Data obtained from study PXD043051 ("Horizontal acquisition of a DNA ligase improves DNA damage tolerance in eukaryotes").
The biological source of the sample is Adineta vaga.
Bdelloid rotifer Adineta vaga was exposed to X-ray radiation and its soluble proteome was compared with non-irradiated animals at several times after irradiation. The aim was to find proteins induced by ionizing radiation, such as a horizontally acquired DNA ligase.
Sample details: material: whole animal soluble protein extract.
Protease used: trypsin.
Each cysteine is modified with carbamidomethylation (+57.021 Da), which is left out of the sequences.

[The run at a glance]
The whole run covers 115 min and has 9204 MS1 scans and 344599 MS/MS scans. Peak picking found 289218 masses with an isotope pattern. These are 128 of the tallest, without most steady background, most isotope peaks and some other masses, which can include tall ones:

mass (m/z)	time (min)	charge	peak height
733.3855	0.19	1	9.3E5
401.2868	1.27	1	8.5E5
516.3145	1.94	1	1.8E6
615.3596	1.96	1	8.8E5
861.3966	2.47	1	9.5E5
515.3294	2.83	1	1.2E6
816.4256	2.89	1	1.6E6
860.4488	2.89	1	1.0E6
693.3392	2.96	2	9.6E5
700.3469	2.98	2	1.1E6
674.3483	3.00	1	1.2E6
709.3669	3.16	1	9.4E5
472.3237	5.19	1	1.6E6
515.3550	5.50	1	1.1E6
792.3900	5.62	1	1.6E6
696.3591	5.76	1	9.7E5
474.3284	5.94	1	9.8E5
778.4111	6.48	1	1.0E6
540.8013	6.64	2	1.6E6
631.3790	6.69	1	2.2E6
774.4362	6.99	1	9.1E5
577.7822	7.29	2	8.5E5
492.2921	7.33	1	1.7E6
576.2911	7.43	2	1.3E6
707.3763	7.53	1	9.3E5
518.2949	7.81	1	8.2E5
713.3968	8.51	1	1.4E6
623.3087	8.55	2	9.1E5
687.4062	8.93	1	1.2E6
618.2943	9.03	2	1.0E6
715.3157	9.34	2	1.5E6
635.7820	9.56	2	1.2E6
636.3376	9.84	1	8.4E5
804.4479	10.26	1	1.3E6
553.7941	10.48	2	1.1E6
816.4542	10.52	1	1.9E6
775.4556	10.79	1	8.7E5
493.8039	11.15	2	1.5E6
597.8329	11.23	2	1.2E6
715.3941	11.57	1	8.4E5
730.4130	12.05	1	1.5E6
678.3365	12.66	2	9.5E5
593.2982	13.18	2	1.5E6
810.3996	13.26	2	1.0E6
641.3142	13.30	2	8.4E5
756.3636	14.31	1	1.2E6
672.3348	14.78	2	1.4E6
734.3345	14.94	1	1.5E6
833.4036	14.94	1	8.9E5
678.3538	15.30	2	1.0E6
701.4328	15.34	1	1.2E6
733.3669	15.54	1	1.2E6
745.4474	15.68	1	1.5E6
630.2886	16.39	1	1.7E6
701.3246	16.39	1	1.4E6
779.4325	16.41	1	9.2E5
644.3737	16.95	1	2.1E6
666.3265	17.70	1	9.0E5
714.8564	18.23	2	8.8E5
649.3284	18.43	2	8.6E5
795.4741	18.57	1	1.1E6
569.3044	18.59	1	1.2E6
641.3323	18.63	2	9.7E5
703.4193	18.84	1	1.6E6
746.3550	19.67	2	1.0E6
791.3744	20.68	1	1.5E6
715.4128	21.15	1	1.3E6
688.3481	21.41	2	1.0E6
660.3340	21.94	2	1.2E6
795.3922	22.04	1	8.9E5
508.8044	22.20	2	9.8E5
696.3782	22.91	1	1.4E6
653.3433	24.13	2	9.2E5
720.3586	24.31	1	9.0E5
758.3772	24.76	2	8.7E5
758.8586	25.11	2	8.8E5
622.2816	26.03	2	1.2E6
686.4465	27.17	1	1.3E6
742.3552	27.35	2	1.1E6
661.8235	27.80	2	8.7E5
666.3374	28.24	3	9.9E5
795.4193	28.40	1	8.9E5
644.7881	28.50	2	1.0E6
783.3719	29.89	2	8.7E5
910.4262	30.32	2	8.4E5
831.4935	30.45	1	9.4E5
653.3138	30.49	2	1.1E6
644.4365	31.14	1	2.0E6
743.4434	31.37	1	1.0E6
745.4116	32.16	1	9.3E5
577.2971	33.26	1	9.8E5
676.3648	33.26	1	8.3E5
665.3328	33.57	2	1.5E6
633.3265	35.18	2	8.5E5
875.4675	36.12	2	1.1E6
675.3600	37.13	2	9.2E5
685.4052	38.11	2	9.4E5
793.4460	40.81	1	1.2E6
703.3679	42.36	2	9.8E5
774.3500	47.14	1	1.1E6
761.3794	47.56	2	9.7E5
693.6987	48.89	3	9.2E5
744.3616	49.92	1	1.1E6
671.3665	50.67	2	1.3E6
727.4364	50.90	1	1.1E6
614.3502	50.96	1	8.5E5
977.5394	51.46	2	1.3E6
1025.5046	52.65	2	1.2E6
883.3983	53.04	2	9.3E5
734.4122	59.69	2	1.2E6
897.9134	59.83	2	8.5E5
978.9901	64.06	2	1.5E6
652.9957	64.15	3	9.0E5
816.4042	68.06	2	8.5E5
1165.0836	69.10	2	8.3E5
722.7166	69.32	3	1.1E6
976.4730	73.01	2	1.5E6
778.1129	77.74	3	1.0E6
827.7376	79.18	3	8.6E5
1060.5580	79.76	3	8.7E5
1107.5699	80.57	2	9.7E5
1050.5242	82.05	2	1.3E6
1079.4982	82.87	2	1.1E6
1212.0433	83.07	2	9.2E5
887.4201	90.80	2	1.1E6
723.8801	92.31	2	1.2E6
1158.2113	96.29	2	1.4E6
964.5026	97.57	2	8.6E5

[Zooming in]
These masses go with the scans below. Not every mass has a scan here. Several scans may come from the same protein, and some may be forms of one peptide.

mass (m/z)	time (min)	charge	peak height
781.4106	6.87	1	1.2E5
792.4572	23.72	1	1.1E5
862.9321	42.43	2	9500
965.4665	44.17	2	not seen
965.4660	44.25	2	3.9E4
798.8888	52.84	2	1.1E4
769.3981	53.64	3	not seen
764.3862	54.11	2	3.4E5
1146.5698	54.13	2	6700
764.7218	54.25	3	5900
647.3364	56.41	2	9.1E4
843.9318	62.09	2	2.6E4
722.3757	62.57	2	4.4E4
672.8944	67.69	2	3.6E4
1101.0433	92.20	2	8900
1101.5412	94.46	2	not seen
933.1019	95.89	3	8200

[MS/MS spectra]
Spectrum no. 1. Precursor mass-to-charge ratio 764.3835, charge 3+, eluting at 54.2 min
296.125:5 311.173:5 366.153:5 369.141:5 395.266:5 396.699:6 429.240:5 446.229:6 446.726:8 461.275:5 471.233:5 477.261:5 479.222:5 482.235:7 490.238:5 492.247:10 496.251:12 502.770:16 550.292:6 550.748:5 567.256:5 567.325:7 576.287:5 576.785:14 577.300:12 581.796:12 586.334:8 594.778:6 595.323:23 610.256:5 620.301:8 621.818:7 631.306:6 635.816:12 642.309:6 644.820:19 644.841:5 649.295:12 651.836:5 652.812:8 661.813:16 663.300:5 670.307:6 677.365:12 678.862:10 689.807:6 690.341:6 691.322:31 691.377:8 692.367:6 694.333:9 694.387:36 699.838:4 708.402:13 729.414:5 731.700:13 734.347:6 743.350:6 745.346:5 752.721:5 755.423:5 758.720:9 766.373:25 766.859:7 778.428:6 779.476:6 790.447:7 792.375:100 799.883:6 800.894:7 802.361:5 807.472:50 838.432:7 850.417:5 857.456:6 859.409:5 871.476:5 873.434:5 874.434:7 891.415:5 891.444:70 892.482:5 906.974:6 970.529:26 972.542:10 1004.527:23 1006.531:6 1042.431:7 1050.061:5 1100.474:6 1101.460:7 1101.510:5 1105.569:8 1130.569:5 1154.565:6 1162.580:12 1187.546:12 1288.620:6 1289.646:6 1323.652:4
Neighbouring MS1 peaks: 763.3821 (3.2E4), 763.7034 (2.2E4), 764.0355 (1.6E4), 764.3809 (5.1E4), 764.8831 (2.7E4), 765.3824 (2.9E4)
Suggested sequence: VPNNGLVIYCGTIPTDDGKEK selected as M+1
Estimated confidence: 95%
From: a variant or close relative of Eukaryotic peptide chain release factor subunit 1 (EDS130_LOCUS3269, A0A813QQ28, Adineta ricciae)
Fragment matches: y7+ 792.375, b8+ 807.472, b7+ 694.387, y6+ 691.322, b9+ 970.529, b6+ 595.323, b6-H2O+ 577.300, b7-NH3+ 677.365, int PNNGL 496.251, a6+ 567.325, b8-NH3+ 790.447, b5+ 482.235, b12+ 1288.620, a8+ 779.476, b10+ 1130.569, b3+ 311.173, y4+ 461.275

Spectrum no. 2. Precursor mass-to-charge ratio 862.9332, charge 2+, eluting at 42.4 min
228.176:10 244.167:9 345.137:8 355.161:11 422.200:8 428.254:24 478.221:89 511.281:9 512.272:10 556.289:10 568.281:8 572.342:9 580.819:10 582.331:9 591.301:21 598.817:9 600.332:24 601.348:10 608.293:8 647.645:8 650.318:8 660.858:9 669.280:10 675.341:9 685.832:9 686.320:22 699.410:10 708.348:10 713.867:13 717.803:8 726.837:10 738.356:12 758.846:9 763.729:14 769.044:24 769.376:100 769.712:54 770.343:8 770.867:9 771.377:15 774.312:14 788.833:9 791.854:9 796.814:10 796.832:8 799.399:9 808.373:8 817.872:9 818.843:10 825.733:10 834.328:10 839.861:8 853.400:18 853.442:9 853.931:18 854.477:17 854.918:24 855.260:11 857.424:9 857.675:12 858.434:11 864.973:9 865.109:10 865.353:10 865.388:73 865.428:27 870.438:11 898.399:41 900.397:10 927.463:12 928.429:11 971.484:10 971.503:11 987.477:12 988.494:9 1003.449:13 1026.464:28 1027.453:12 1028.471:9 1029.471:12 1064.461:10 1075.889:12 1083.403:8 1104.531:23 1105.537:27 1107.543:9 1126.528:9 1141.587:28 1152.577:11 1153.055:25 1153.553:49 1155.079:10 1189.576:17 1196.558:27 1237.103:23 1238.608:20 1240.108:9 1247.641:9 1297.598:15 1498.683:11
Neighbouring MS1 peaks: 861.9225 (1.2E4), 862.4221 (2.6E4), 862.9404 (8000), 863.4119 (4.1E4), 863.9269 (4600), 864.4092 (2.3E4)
Suggested sequence: KVAETAVQCFITDDK
Estimated confidence: 99%
From: Eukaryotic peptide chain release factor subunit 1 (EDS130_LOCUS3269, A0A813QQ28, Adineta ricciae)
Fragment matches: y4+ 478.221, y7+ 898.399, y8+ 1026.464, y10+ 1196.558, b6+ 600.332, b4+ 428.254, y5+ 591.301, prec-H2O++ 853.931, y11+ 1297.598, y6+ 738.356, b9+ 987.477, b5-NH3+ 512.272, b7+ 699.410, a6+ 572.342, b5-H2O+ 511.281, b6-H2O+ 582.331, b11+ 1247.641

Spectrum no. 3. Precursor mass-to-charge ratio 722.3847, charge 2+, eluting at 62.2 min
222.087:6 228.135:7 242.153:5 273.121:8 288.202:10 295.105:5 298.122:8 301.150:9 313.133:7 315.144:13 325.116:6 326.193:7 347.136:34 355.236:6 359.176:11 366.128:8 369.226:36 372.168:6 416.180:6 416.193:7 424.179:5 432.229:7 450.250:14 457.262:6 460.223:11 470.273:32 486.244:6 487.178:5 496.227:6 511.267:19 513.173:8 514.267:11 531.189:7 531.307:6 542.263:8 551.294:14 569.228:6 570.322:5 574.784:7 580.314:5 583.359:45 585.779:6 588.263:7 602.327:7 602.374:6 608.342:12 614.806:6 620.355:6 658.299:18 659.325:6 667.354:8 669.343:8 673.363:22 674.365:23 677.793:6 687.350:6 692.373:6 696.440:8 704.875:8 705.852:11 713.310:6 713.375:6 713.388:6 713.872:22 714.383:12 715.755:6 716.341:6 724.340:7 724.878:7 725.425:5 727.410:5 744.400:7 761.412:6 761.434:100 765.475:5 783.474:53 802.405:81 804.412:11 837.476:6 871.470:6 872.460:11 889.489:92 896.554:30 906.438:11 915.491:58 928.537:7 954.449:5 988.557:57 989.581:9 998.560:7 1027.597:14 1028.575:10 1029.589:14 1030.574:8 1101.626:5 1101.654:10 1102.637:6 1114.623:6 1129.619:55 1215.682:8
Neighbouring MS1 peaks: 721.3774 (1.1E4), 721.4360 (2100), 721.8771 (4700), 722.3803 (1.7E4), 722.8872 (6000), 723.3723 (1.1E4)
Suggested sequence: GNGTSMISLITPPR
Estimated confidence: 99%
From: a variant or close relative of Eukaryotic peptide chain release factor subunit 1 (EDS130_LOCUS3269, A0A813QQ28, Adineta ricciae)
Fragment matches: y7+ 783.474, y5+ 583.359, y3+ 369.226, y4+ 470.273, y8+ 896.554, prec-NH3++ 713.872, y9+ 1027.597, y11++ 608.342, int NGT 273.121, y6+ 696.440, y11+ 1215.682, b6-NH3+ 531.189, y10+ 1114.623, prec-H2O++ 713.375

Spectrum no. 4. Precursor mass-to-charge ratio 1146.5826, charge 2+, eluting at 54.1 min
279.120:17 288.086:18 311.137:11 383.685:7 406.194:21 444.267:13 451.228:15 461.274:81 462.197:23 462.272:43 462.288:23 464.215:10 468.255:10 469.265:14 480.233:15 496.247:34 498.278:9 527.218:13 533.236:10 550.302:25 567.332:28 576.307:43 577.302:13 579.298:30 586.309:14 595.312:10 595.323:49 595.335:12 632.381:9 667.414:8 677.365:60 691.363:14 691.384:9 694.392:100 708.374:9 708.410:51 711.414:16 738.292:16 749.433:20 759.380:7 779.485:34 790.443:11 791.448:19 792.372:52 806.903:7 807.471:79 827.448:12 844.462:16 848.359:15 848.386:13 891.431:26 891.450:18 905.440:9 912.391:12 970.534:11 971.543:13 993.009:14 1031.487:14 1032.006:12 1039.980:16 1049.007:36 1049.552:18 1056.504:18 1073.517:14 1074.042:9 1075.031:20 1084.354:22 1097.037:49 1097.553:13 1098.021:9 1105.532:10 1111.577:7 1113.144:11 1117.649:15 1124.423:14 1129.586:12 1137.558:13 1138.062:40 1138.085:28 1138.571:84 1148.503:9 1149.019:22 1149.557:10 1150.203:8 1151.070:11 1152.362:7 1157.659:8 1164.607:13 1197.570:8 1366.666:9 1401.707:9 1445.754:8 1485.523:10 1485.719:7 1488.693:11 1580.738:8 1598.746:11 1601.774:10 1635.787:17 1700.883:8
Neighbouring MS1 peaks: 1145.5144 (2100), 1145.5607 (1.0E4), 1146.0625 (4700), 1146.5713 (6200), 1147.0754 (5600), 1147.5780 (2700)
Suggested sequence: VPNNGLVIYCGTIVTDDGKEK
Estimated confidence: 99%
From: Eukaryotic peptide chain release factor subunit 1 (EDS130_LOCUS3269, A0A813QQ28, Adineta ricciae)
Fragment matches: b7+ 694.392, prec-NH3++ iso1 1138.571, y4+ 461.274, b8+ 807.471, b7-NH3+ 677.365, y7+ 792.372, y20++ 1097.037, b6+ 595.323, y5+ 576.307, prec-NH3++ 1138.062, int PNNGL 496.247, y8+ 891.450, b20++ 1073.517, b6-H2O+ 577.302, b9+ iso1 971.543, prec-H2O++ 1137.558, b8-NH3+ 790.443, y14+ 1598.746, b9+ 970.534, b13+ 1401.707, y14-H2O+ 1580.738

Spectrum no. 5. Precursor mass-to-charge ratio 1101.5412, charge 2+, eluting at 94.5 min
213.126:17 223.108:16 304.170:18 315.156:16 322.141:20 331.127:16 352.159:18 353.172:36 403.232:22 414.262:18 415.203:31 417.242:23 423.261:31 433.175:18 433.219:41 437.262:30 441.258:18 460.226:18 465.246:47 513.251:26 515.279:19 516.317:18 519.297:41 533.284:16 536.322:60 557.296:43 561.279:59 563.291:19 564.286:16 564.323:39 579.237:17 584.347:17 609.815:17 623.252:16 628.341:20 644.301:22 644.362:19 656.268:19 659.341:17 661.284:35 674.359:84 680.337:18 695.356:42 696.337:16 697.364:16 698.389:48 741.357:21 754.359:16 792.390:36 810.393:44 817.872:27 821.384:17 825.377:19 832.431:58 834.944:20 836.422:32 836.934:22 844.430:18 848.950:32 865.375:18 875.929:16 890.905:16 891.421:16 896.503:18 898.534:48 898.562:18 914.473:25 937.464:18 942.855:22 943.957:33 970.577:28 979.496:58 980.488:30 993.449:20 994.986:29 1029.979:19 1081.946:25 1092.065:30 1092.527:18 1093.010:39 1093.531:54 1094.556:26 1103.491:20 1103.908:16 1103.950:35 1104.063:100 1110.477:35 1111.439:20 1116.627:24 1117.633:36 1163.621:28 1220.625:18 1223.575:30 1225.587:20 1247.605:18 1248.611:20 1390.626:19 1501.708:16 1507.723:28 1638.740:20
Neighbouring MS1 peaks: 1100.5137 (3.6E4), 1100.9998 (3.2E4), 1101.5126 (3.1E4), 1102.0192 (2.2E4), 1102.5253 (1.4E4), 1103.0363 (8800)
Suggested sequence: FGFIVMDGN(deam)GALFGTLQGNSR
Estimated confidence: 95%
From: Eukaryotic peptide chain release factor subunit 1 (EDS130_LOCUS3269, A0A813QQ28, Adineta ricciae)
Fragment matches: y6+ 674.359, a5+ 536.322, y5+ 561.279, y8+ 832.431, y9+ 979.496, b4+ 465.246, b7+ 810.393, b6+ 695.356, y4+ 433.219, b5+ 564.323, prec-NH3++ 1093.010, b7-H2O+ 792.390, b11+ 1110.477, y4-H2O+ 415.203, b12+ 1223.575, y11+ 1163.621, y15+ 1507.723, y16+ 1638.740, b3+ 352.159, prec-H2O++ 1092.527, y12+ 1220.625, y13-H2O++ 659.341, y15++ 754.359

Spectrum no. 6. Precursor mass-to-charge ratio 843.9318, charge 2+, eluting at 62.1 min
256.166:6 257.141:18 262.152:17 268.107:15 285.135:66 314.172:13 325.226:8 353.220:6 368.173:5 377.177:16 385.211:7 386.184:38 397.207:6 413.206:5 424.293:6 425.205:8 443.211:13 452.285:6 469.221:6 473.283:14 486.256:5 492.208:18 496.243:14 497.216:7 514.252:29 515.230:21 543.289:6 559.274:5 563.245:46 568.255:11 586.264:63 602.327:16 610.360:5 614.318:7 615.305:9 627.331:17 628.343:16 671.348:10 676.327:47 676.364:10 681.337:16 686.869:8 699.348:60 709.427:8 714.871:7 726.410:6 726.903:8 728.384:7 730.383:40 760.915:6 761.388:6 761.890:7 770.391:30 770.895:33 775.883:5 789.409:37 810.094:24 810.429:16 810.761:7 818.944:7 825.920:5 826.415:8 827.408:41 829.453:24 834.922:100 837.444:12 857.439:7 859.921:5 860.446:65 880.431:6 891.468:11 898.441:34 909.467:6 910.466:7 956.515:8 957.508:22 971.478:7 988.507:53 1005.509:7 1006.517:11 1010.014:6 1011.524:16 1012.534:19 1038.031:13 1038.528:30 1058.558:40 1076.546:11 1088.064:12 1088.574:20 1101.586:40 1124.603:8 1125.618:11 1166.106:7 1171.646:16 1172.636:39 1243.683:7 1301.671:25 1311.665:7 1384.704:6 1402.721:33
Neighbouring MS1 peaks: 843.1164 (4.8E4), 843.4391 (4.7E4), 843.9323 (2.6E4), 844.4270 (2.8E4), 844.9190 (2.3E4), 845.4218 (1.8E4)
Suggested sequence: FHTEALQALLADDSR
Estimated confidence: 99%
From: Eukaryotic peptide chain release factor subunit 1 (EDS130_LOCUS3269, A0A813QQ28, Adineta ricciae)
Fragment matches: prec-H2O++ 834.922, b2+ 285.135, y8+ 860.446, b5+ 586.264, b6+ 699.348, y9+ 988.507, y6+ 676.327, y5+ 563.245, b7+ 827.408, y10+ 1101.586, y11+ 1172.636, b3+ 386.184, y7+ 789.409, b8+ 898.441, y14++ iso1 770.895, y13+ 1402.721, y14++ 770.391, y12+ 1301.671, b4+ 515.230, b9+ iso1 1012.534, a2+ 257.141, y4+ 492.208, y2+ 262.152, b9+ 1011.524, y3+ 377.177, b6-H2O+ 681.337, b5-H2O+ 568.255, a6+ 671.348, b10+ 1124.603, y9-NH3+ 971.478, b4-H2O+ 497.216, y14-NH3++ 761.890, y14-H2O++ 761.388, y13-H2O+ 1384.704, b8-H2O+ 880.431, b3-H2O+ 368.173
Likely co-fragmented peptide: EALEAITQVQEGLQR, charge 2, m/z 842.95; its peaks: b3+ 314.172, y4+ 473.283, b5+ 514.252, y5+ 602.327, b6+ 627.331, b7+ 728.384, y6+ 730.383, y7+ 829.453, y8+ 957.508, y9+ 1058.558, y10+ 1171.646

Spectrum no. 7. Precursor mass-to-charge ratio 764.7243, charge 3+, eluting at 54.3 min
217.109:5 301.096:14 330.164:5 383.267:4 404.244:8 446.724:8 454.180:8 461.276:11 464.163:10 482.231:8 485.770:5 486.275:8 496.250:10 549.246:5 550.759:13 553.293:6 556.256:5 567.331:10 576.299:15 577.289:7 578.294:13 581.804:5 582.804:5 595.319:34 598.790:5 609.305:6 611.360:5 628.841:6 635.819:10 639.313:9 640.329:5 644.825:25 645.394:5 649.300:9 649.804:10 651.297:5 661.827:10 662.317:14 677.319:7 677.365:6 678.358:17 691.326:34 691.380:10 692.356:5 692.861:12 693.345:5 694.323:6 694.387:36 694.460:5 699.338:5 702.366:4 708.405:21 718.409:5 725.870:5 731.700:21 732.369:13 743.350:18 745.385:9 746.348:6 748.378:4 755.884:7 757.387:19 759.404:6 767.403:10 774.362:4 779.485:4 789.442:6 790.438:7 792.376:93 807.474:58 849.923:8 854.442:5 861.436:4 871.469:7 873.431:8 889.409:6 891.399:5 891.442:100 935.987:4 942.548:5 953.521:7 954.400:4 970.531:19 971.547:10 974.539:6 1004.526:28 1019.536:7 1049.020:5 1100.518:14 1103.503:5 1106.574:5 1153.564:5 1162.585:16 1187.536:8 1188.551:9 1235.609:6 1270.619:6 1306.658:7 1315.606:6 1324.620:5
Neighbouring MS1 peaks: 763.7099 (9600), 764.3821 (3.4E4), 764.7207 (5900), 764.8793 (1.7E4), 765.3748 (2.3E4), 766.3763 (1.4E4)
Same neutral mass as scan 4, at another charge and at about the same time. Shared peaks include that scan's b6+, b7+, b8+, b9+, y4+, y5+, y7+ and y8+.
Suggested sequence: VPNNGLVIYCGTIVTDDGKEK
Estimated confidence: 98%
From: Eukaryotic peptide chain release factor subunit 1 (EDS130_LOCUS3269, A0A813QQ28, Adineta ricciae)
Fragment matches: y8+ 891.442, y7+ 792.376, b8+ 807.474, b7+ 694.387, y6+ 691.326, b6+ 595.319, y9+ 1004.526, y20+++ 731.700, b9+ 970.531, y13++ 743.350, y11+ 1162.585, y5+ 576.299, b6-NH3+ 578.294, y4+ 461.276, int PNNGL 496.250, y12++ 661.827, y8-H2O+ 873.431, b5+ 482.231, y3+ 404.244, b8-NH3+ 790.438, b9-NH3+ 953.521, b12-H2O+ 1270.619, b7-NH3+ 677.365, y10++ 553.293, y11++ 581.804, a9+ 942.548, y7-H2O+ 774.362, int GLVI 383.267

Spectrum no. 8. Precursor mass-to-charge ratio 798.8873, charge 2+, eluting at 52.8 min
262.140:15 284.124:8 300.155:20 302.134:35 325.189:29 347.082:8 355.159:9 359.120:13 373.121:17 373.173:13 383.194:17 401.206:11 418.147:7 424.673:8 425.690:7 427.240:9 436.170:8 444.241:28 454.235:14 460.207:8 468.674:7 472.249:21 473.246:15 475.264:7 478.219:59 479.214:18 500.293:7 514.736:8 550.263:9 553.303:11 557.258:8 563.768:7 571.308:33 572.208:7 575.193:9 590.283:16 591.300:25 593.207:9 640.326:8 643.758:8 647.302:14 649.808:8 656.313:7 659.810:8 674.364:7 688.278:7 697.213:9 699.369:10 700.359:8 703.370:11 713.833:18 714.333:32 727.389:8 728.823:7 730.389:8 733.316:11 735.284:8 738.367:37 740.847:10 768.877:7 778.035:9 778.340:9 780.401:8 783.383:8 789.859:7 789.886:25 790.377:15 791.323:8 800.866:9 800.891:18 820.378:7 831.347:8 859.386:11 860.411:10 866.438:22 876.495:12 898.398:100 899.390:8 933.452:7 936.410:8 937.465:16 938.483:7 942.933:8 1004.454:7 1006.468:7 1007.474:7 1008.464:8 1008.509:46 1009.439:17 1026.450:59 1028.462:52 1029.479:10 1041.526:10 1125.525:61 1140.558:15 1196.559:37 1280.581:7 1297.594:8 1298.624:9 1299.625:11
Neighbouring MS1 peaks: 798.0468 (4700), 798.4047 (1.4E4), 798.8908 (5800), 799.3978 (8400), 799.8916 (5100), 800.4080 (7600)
Against scan 2, this peptide measures about 128.09 Da lighter. Shared peaks include scan 2's y4+, y5+, y6+, y7+, y8+, y10+ and y11+. Shifted by that mass: scan 2's b4+ to 300.155 (b3+ here), b7+ to 571.308 (b6+ here), b9+ to 859.386 (b8+ here).
Suggested sequence: VAETAVQCFITDDK
Estimated confidence: 99%
From: Eukaryotic peptide chain release factor subunit 1 (EDS130_LOCUS3269, A0A813QQ28, Adineta ricciae)
Fragment matches: y7+ 898.398, y9+ 1125.525, y4+ 478.219, y8+ 1026.450, y10+ 1196.559, y6+ 738.367, int AET 302.134, b6+ 571.308, y5+ 591.300, prec-H2O++ 789.886, b3+ 300.155, y12++ 713.833, y8-NH3+ 1009.439, b4-H2O+ 383.194, prec-NH3++ 790.377, y2+ 262.140, b5-H2O+ 454.235, int AETA 373.173, b6-H2O+ 553.303, b8+ 859.386, b4+ 401.206, b7+ 699.369, int AET-H2O 284.124, y4-H2O+ 460.207, y11+ 1297.594, b9+ iso1 1007.474, y11-NH3+ 1280.581, b9+ 1006.468

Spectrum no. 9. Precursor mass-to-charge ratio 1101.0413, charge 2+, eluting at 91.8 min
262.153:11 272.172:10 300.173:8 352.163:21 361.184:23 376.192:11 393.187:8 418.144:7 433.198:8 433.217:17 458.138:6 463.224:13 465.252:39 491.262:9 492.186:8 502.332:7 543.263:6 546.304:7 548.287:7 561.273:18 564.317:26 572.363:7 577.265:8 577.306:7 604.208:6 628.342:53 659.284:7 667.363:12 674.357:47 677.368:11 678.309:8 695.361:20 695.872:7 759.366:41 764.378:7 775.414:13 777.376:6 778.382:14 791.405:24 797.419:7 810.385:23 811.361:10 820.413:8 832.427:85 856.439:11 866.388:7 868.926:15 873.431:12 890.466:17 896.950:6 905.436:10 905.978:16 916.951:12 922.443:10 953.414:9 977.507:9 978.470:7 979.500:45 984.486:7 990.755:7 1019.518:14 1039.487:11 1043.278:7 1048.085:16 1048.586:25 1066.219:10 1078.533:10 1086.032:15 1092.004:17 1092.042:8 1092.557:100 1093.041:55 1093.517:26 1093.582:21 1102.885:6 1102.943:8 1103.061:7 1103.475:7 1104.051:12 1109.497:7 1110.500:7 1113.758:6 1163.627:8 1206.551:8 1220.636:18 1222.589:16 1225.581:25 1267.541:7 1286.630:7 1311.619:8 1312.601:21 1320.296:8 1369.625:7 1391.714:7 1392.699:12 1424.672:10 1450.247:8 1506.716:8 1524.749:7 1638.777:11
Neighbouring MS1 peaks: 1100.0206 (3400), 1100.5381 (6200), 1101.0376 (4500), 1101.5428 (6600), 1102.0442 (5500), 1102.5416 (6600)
Relative to scan 5, the neutral mass is about 1.00 Da lighter. The peaks in common include that scan's b7+, y4+, y5+, y6+, y8+, y9+, y11+ and y12+. Shifted by that mass: that scan's b11+ to 1109.497, b12+ to 1222.589, y15+ to 1506.716.
Suggested sequence: FGFIVMDGNGALFGTLQGNSR
Estimated confidence: 99%
From: Eukaryotic peptide chain release factor subunit 1 (EDS130_LOCUS3269, A0A813QQ28, Adineta ricciae)
Fragment matches: y8+ 832.427, y6+ 674.357, y9+ 979.500, b4+ 465.252, b5+ 564.317, b7+ 810.385, b3+ 352.163, b6+ 695.361, y5+ 561.273, y12+ 1220.636, y4+ 433.217, b12+ 1222.589, y17++ 868.926, y7+ 775.414, a6+ 667.363, y18-NH3++ 916.951, y2+ 262.153, y3+ 376.192, y15+ 1506.716, y11+ 1163.627, prec-H2O++ 1092.042, b11+ 1109.497, b11+ iso1 1110.500, b5-H2O+ 546.304, y14+ 1391.714, y5-H2O+ 543.263
Likely co-fragmented peptide: DLYANTVLSGGTSMYPGIADR, charge 2, m/z 1101.03; its peaks: y3+ 361.184, b5+ 577.265, y6+ 628.342, b6+ 678.309, b7+ 777.376, y7+ 791.405, b8+ 890.466, y8+ 922.443

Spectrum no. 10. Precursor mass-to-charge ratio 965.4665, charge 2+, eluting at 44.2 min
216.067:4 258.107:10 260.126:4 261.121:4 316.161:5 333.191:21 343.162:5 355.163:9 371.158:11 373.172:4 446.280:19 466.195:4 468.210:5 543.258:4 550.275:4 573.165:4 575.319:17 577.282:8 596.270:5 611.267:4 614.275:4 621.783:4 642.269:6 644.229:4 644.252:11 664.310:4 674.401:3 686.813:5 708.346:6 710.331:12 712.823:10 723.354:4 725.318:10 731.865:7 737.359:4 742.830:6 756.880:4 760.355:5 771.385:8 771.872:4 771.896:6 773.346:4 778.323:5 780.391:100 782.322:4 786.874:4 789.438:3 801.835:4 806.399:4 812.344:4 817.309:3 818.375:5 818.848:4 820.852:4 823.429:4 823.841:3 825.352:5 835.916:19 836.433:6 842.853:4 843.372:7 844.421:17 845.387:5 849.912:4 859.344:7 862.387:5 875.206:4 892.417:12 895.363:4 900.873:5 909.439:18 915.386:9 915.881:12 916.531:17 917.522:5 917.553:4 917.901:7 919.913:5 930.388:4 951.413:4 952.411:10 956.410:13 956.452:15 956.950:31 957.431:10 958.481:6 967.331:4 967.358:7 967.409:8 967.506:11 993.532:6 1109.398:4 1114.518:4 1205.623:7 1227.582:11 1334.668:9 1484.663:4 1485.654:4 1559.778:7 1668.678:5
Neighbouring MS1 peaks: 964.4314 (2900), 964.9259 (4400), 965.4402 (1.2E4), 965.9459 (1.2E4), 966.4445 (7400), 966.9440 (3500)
Suggested sequence: (ac)-AEQPQESSDKNVEIWK
Estimated confidence: 99%
From: Eukaryotic peptide chain release factor subunit 1 (EDS130_LOCUS3269, A0A813QQ28, Adineta ricciae)
Fragment matches: y13++ 780.391, prec-NH3++ 956.950, y2+ 333.191, y3+ 446.280, y14-NH3++ 835.916, y7+ 916.531, y14++ 844.421, y4+ 575.319, prec-H2O++ 956.452, b15++ 892.417, b3+ 371.158, int PQESSD 644.252, int EQ 258.107, b6+ 725.318, int EQP 355.163, y11+ 1334.668, y13-H2O++ 771.385, y12++ 731.865, y10+ 1205.623, y13+ 1559.778, b13++ 742.830, b5+ 596.270, b4+ 468.210, a3+ 343.162, y13-NH3++ 771.872, y12-NH3++ 723.354, b7+ 812.344, b13+ 1484.663, b13+ iso1 1485.654

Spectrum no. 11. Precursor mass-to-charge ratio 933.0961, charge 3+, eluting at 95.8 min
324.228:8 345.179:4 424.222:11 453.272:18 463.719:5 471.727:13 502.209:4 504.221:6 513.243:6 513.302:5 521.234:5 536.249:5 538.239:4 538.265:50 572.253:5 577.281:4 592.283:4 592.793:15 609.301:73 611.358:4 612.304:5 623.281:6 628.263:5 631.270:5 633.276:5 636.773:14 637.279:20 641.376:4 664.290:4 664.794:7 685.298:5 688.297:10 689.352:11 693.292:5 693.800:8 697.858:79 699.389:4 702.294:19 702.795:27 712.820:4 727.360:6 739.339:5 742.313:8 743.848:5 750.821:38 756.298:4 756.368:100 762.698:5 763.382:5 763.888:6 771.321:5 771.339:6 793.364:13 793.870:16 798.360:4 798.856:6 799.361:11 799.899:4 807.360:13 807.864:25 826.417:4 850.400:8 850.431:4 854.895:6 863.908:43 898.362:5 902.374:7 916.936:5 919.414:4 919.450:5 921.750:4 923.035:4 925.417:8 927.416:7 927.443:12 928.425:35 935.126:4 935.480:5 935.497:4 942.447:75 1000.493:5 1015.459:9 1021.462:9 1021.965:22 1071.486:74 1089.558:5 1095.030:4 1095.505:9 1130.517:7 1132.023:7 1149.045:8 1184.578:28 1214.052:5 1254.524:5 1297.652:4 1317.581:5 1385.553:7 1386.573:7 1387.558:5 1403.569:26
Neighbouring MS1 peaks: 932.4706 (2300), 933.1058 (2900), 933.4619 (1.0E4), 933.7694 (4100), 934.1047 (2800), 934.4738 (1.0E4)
Suggested sequence: TS(fo)GVEFEHVEEMPLLEWFANNYK
Estimated confidence: 45%
Not ruled out: T(fo)SGVEFEHVEEMPLLEWFANNYK, 35%
From: a variant or close relative of Eukaryotic peptide chain release factor subunit 1 (EDS130_LOCUS3269, A0A813QQ28, Adineta ricciae), if the peptide is right
Fragment matches under the best match: y6+ 756.368, y11++ 697.858, y7+ 942.447, y8+ 1071.486, y5+ 609.301, y4+ 538.265, b15++ 863.908, b13++ 750.821, b16++ 928.425, y9+ 1184.578, b12++ iso1 702.795, b12+ 1403.569, b14++ iso1 807.864, b11++ iso1 637.279, b12++ 702.294, int PLLE 453.272, y9++ 592.793, b11++ 636.773, b14++ 807.360, y7++ 471.727, y11-NH3++ 689.352, y3+ 424.222, b17++ 1021.462, y7-NH3+ 925.417, int PLL 324.228, b12-H2O+ 1385.553, b19++ 1130.517, prec-NH3+++ 927.416, int FEHV 513.243, y12++ iso1 763.888, b15-H2O++ 854.895, b14-H2O++ iso1 798.856, y12++ 763.382, b11-H2O+ 1254.524, b10++ 572.253, y8++ 536.249, b12-H2O++ 693.292, y6-NH3+ 739.339, b6-H2O+ 631.270, b22-NH3++ 1317.581, y4-NH3+ 521.234, b14-H2O++ 798.360, y10+ 1297.652, b5+ 502.209, b16-H2O++ 919.414

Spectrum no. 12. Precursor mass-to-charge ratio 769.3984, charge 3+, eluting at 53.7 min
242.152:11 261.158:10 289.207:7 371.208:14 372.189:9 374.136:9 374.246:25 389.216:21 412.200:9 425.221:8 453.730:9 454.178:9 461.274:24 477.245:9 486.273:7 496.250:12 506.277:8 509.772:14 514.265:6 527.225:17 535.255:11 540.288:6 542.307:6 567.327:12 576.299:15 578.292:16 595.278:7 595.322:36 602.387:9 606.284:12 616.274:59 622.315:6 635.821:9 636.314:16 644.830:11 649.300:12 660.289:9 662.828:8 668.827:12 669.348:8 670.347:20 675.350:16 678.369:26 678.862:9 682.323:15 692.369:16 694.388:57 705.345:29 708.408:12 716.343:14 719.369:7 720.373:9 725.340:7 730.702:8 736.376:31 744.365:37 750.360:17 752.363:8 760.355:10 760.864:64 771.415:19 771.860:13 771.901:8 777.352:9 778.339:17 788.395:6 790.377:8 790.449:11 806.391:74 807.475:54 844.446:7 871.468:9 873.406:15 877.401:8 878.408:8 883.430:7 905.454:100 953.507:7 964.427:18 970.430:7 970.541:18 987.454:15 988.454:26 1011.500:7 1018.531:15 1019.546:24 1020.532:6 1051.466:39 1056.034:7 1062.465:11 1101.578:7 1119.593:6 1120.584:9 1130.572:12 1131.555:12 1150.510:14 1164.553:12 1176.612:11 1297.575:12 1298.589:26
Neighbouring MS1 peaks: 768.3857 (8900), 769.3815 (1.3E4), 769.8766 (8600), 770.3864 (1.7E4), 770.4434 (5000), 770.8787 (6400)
Suggested sequence: VPNNGLVIYCGTILTDDGKEK
Estimated confidence: 98%
From: a variant or close relative of Eukaryotic peptide chain release factor subunit 1 (EDS130_LOCUS3269, A0A813QQ28, Adineta ricciae)
Fragment matches: y8+ 905.454, b7+ 694.388, b8+ 807.475, b6+ 595.322, y20+++ 736.376, y4+ 461.274, b9+ 970.541, y13++ 750.360, b6-NH3+ 578.292, y9+ 1018.531, y5+ 576.299, y9++ 509.772, a6+ 567.327, int PNNGL 496.250, y12++ 668.827, b10+ 1130.572, y11+ 1176.612, b8-NH3+ 790.449, b4+ 425.221, b9-NH3+ 953.507, y10-H2O+ 1101.578, y10+ 1119.593

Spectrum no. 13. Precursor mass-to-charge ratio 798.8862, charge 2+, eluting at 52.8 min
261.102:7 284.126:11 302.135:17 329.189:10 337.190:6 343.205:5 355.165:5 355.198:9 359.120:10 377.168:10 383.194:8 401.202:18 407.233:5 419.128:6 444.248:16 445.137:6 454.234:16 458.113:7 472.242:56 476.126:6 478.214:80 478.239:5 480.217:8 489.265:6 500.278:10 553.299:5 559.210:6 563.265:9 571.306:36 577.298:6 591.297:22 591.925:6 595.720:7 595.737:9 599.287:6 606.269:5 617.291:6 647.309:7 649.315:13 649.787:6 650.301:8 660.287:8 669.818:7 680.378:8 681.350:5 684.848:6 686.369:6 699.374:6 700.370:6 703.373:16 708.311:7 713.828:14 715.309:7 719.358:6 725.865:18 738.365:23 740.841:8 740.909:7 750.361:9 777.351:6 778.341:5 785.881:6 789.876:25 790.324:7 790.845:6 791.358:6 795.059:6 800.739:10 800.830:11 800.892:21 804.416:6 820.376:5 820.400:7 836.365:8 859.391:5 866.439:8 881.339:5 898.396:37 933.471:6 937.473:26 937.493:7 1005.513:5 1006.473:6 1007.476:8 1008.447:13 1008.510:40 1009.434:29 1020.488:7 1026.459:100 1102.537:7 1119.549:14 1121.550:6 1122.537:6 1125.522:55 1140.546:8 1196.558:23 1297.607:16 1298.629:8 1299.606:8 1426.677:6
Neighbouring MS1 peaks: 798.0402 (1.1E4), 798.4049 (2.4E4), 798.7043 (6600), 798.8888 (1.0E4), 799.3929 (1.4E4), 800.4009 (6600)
Same precursor as scan 8 and at about the same time. Recurring here: scan 8's y5+, y6+, y7+, y8+, y9+, y10+, y11+ and y12++.
Suggested sequence: VAETAVQCFITDDK
Estimated confidence: 99%
From: Eukaryotic peptide chain release factor subunit 1 (EDS130_LOCUS3269, A0A813QQ28, Adineta ricciae)
Fragment matches: y8+ 1026.459, y4+ 478.214, b5+ 472.242, y9+ 1125.522, y7+ 898.396, b6+ 571.306, y8-NH3+ 1009.434, prec-H2O++ 789.876, y10+ 1196.558, y6+ 738.365, y5+ 591.297, b4+ 401.202, int AET 302.135, a5+ 444.248, y11+ 1297.607, b5-H2O+ 454.234, b10+ 1119.549, y12++ 713.828, y8-H2O+ 1008.447, int AET-H2O 284.126, y3+ 377.168, y9++ 563.265, y13-NH3++ 740.841, b4-H2O+ 383.194, b9+ 1006.473, b8+ 859.391, b6-H2O+ 553.299, b7-H2O+ 681.350

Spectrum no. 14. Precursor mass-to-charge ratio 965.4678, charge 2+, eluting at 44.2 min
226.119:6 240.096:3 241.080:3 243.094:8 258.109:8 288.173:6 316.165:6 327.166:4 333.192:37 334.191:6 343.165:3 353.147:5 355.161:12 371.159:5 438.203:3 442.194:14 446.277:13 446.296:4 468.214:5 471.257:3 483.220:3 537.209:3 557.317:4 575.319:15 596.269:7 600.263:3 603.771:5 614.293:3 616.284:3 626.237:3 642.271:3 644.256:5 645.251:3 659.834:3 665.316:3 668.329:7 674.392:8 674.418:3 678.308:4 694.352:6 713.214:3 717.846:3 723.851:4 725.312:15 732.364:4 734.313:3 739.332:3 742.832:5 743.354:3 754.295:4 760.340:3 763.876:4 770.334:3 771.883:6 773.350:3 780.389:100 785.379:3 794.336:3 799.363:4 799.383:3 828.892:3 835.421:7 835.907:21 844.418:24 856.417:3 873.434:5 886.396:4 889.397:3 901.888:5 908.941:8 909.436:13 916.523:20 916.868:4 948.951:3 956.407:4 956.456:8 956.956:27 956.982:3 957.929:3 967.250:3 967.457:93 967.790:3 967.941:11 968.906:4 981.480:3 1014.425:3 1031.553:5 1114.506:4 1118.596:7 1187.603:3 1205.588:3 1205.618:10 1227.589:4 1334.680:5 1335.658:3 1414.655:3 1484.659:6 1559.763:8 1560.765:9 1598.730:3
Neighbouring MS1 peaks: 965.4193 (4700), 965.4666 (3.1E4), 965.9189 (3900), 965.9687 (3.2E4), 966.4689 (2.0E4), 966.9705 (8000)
Same precursor as scan 10 and at about the same time. Shared peaks include that scan's y3+, y4+, y7+, y10+, y11+, y13+, y13++ and y14++.
Suggested sequence: (ac)-AEQPQESSDKNVEIWK
Estimated confidence: 99%
From: Eukaryotic peptide chain release factor subunit 1 (EDS130_LOCUS3269, A0A813QQ28, Adineta ricciae)
Fragment matches: y13++ 780.389, y2+ 333.192, prec-NH3++ 956.956, y14++ 844.418, y14-NH3++ 835.907, y7+ 916.523, b6+ 725.312, y4+ 575.319, int PQES 442.194, y15++ iso1 909.436, y3+ 446.277, int EQP 355.161, y10+ 1205.618, y13+ iso1 1560.765, y13+ 1559.763, b2+ 243.094, y5+ 674.392, int EQ 258.109, y15++ 908.941, prec-H2O++ 956.456, y14-H2O++ 835.421, y9+ 1118.596, b5+ 596.269, b13+ 1484.659, y2-NH3+ 316.165, int QP 226.119, y13-NH3++ 771.883, b13++ 742.832, b3-H2O+ 353.147, b4+ 468.214, b3+ 371.159, y11+ 1334.680, int PQESSD 644.256, y8+ 1031.553, b12++ 678.308, y4-H2O+ 557.317, b14++ 799.363, b7-H2O+ 794.336, int EQ-H2O 240.096, y10-H2O+ 1187.603, int EQPQ 483.220, a3+ 343.165, int KNVE 471.257, b13-NH3++ 734.313

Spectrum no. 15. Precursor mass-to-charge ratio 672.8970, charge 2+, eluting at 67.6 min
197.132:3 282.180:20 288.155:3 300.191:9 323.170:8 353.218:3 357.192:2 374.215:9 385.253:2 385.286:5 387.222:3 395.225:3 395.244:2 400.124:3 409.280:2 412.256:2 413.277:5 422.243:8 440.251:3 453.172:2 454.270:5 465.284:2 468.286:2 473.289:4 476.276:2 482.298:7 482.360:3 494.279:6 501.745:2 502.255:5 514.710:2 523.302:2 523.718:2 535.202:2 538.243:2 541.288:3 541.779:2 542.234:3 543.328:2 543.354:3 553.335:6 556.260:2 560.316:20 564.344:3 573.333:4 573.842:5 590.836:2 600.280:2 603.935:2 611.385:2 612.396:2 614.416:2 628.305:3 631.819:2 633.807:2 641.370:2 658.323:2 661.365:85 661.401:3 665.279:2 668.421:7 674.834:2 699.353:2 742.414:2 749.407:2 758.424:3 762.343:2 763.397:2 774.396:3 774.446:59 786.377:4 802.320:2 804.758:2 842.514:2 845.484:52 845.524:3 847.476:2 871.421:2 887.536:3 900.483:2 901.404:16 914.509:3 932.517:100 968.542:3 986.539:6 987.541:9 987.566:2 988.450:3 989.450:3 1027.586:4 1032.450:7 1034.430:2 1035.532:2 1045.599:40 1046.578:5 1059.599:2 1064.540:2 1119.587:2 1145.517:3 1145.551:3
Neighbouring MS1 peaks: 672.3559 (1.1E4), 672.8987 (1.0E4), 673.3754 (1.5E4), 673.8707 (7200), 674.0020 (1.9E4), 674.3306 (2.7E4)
Suggested sequence: LSVLSAITSVQAR
Estimated confidence: 99%
From: Eukaryotic peptide chain release factor subunit 1 (EDS130_LOCUS3269, A0A813QQ28, Adineta ricciae)
Fragment matches: y9+ 932.517, y6+ 661.365, y7+ 774.446, y8+ 845.484, y10+ 1045.599, y5+ 560.316, b3-H2O+ 282.180, y3+ 374.215, b3+ 300.191, b5-H2O+ 482.298, b6-H2O+ 553.335, b4+ 413.277, y4+ 473.289, y10-H2O+ 1027.586, int SVLS 387.222, y9-H2O+ 914.509, int TSV 288.155, y3-NH3+ 357.192, y10++ 523.302

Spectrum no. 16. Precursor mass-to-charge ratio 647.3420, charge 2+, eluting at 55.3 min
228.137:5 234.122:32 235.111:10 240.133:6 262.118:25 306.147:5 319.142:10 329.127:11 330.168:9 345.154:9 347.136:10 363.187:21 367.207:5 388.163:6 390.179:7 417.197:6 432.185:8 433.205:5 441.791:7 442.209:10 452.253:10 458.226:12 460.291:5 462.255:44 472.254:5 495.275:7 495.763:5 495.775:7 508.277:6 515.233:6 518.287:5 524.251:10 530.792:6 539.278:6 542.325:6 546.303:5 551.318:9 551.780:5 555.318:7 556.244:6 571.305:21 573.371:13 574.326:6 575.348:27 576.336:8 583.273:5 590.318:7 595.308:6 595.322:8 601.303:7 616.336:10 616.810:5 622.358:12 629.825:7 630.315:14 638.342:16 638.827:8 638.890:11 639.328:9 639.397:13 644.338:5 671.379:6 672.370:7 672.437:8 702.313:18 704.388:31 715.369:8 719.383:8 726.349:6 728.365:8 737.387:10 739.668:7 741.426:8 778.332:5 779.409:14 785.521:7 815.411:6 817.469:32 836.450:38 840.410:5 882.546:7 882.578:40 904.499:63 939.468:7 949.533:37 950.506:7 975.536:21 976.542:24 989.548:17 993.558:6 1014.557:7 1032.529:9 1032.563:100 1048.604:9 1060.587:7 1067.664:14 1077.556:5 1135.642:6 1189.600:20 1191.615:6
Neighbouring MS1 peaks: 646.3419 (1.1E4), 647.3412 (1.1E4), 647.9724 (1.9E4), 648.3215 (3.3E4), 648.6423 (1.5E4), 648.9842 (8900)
Suggested sequence: NFGASLEIVTDK
Estimated confidence: 99%
From: a variant or close relative of Eukaryotic peptide chain release factor subunit 1 (EDS130_LOCUS3269, A0A813QQ28, Adineta ricciae)
Fragment matches: y10+ 1032.563, y8+ 904.499, y4+ 462.255, a2+ 234.122, y7+ 817.469, y6+ 704.388, y5+ 575.348, b2+ 262.118, y9+ iso1 976.542, y3+ 363.187, y9+ 975.536, b7-NH3+ 702.313, prec-H2O++ 638.342, b3+ 319.142, b10+ 1032.529, int SLE 330.168, prec-NH3++ iso1 639.328, prec-NH3++ 638.827, b4+ 390.179, y10-H2O+ 1014.557, y11++ 590.318, y10-NH3++ 508.277

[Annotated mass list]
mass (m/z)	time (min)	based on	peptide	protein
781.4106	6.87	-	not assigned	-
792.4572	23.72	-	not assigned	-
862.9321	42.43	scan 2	KVAETAVQCFITDDK	Eukaryotic peptide chain release factor subunit 1 (A0A813QQ28)
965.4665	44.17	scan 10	(ac)-AEQPQESSDKNVEIWK	Eukaryotic peptide chain release factor subunit 1 (A0A813QQ28)
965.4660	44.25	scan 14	(ac)-AEQPQESSDKNVEIWK	Eukaryotic peptide chain release factor subunit 1 (A0A813QQ28)
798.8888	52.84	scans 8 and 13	VAETAVQCFITDDK	Eukaryotic peptide chain release factor subunit 1 (A0A813QQ28)
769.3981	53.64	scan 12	VPNNGLVIYCGTILTDDGKEK	a variant or close relative of Eukaryotic peptide chain release factor subunit 1 (A0A813QQ28)
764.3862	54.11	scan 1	VPNNGLVIYCGTIPTDDGKEK selected as M+1	a variant or close relative of Eukaryotic peptide chain release factor subunit 1 (A0A813QQ28)
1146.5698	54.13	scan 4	VPNNGLVIYCGTIVTDDGKEK	Eukaryotic peptide chain release factor subunit 1 (A0A813QQ28)
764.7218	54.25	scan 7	VPNNGLVIYCGTIVTDDGKEK	Eukaryotic peptide chain release factor subunit 1 (A0A813QQ28)
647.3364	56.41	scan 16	NFGASLEIVTDK	a variant or close relative of Eukaryotic peptide chain release factor subunit 1 (A0A813QQ28)
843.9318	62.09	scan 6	FHTEALQALLADDSR	Eukaryotic peptide chain release factor subunit 1 (A0A813QQ28)
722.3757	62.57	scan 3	GNGTSMISLITPPR	a variant or close relative of Eukaryotic peptide chain release factor subunit 1 (A0A813QQ28)
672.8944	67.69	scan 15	LSVLSAITSVQAR	Eukaryotic peptide chain release factor subunit 1 (A0A813QQ28)
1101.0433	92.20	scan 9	FGFIVMDGNGALFGTLQGNSR	Eukaryotic peptide chain release factor subunit 1 (A0A813QQ28)
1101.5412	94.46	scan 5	FGFIVMDGN(deam)GALFGTLQGNSR	Eukaryotic peptide chain release factor subunit 1 (A0A813QQ28)
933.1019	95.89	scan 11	TS(fo)GVEFEHVEEMPLLEWFANNYK (only a guess)	a variant or close relative of Eukaryotic peptide chain release factor subunit 1 (A0A813QQ28), if the peptide is right

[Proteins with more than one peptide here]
- Scans 1, 2, 3, 4, 5, 6, 7, 8, 9, 10, 12, 13, 14, 15 and 16: 11 peptides of Eukaryotic peptide chain release factor subunit 1 (EDS130_LOCUS3269, A0A813QQ28, Adineta ricciae) or of its close relatives. Scan 11 may belong here too.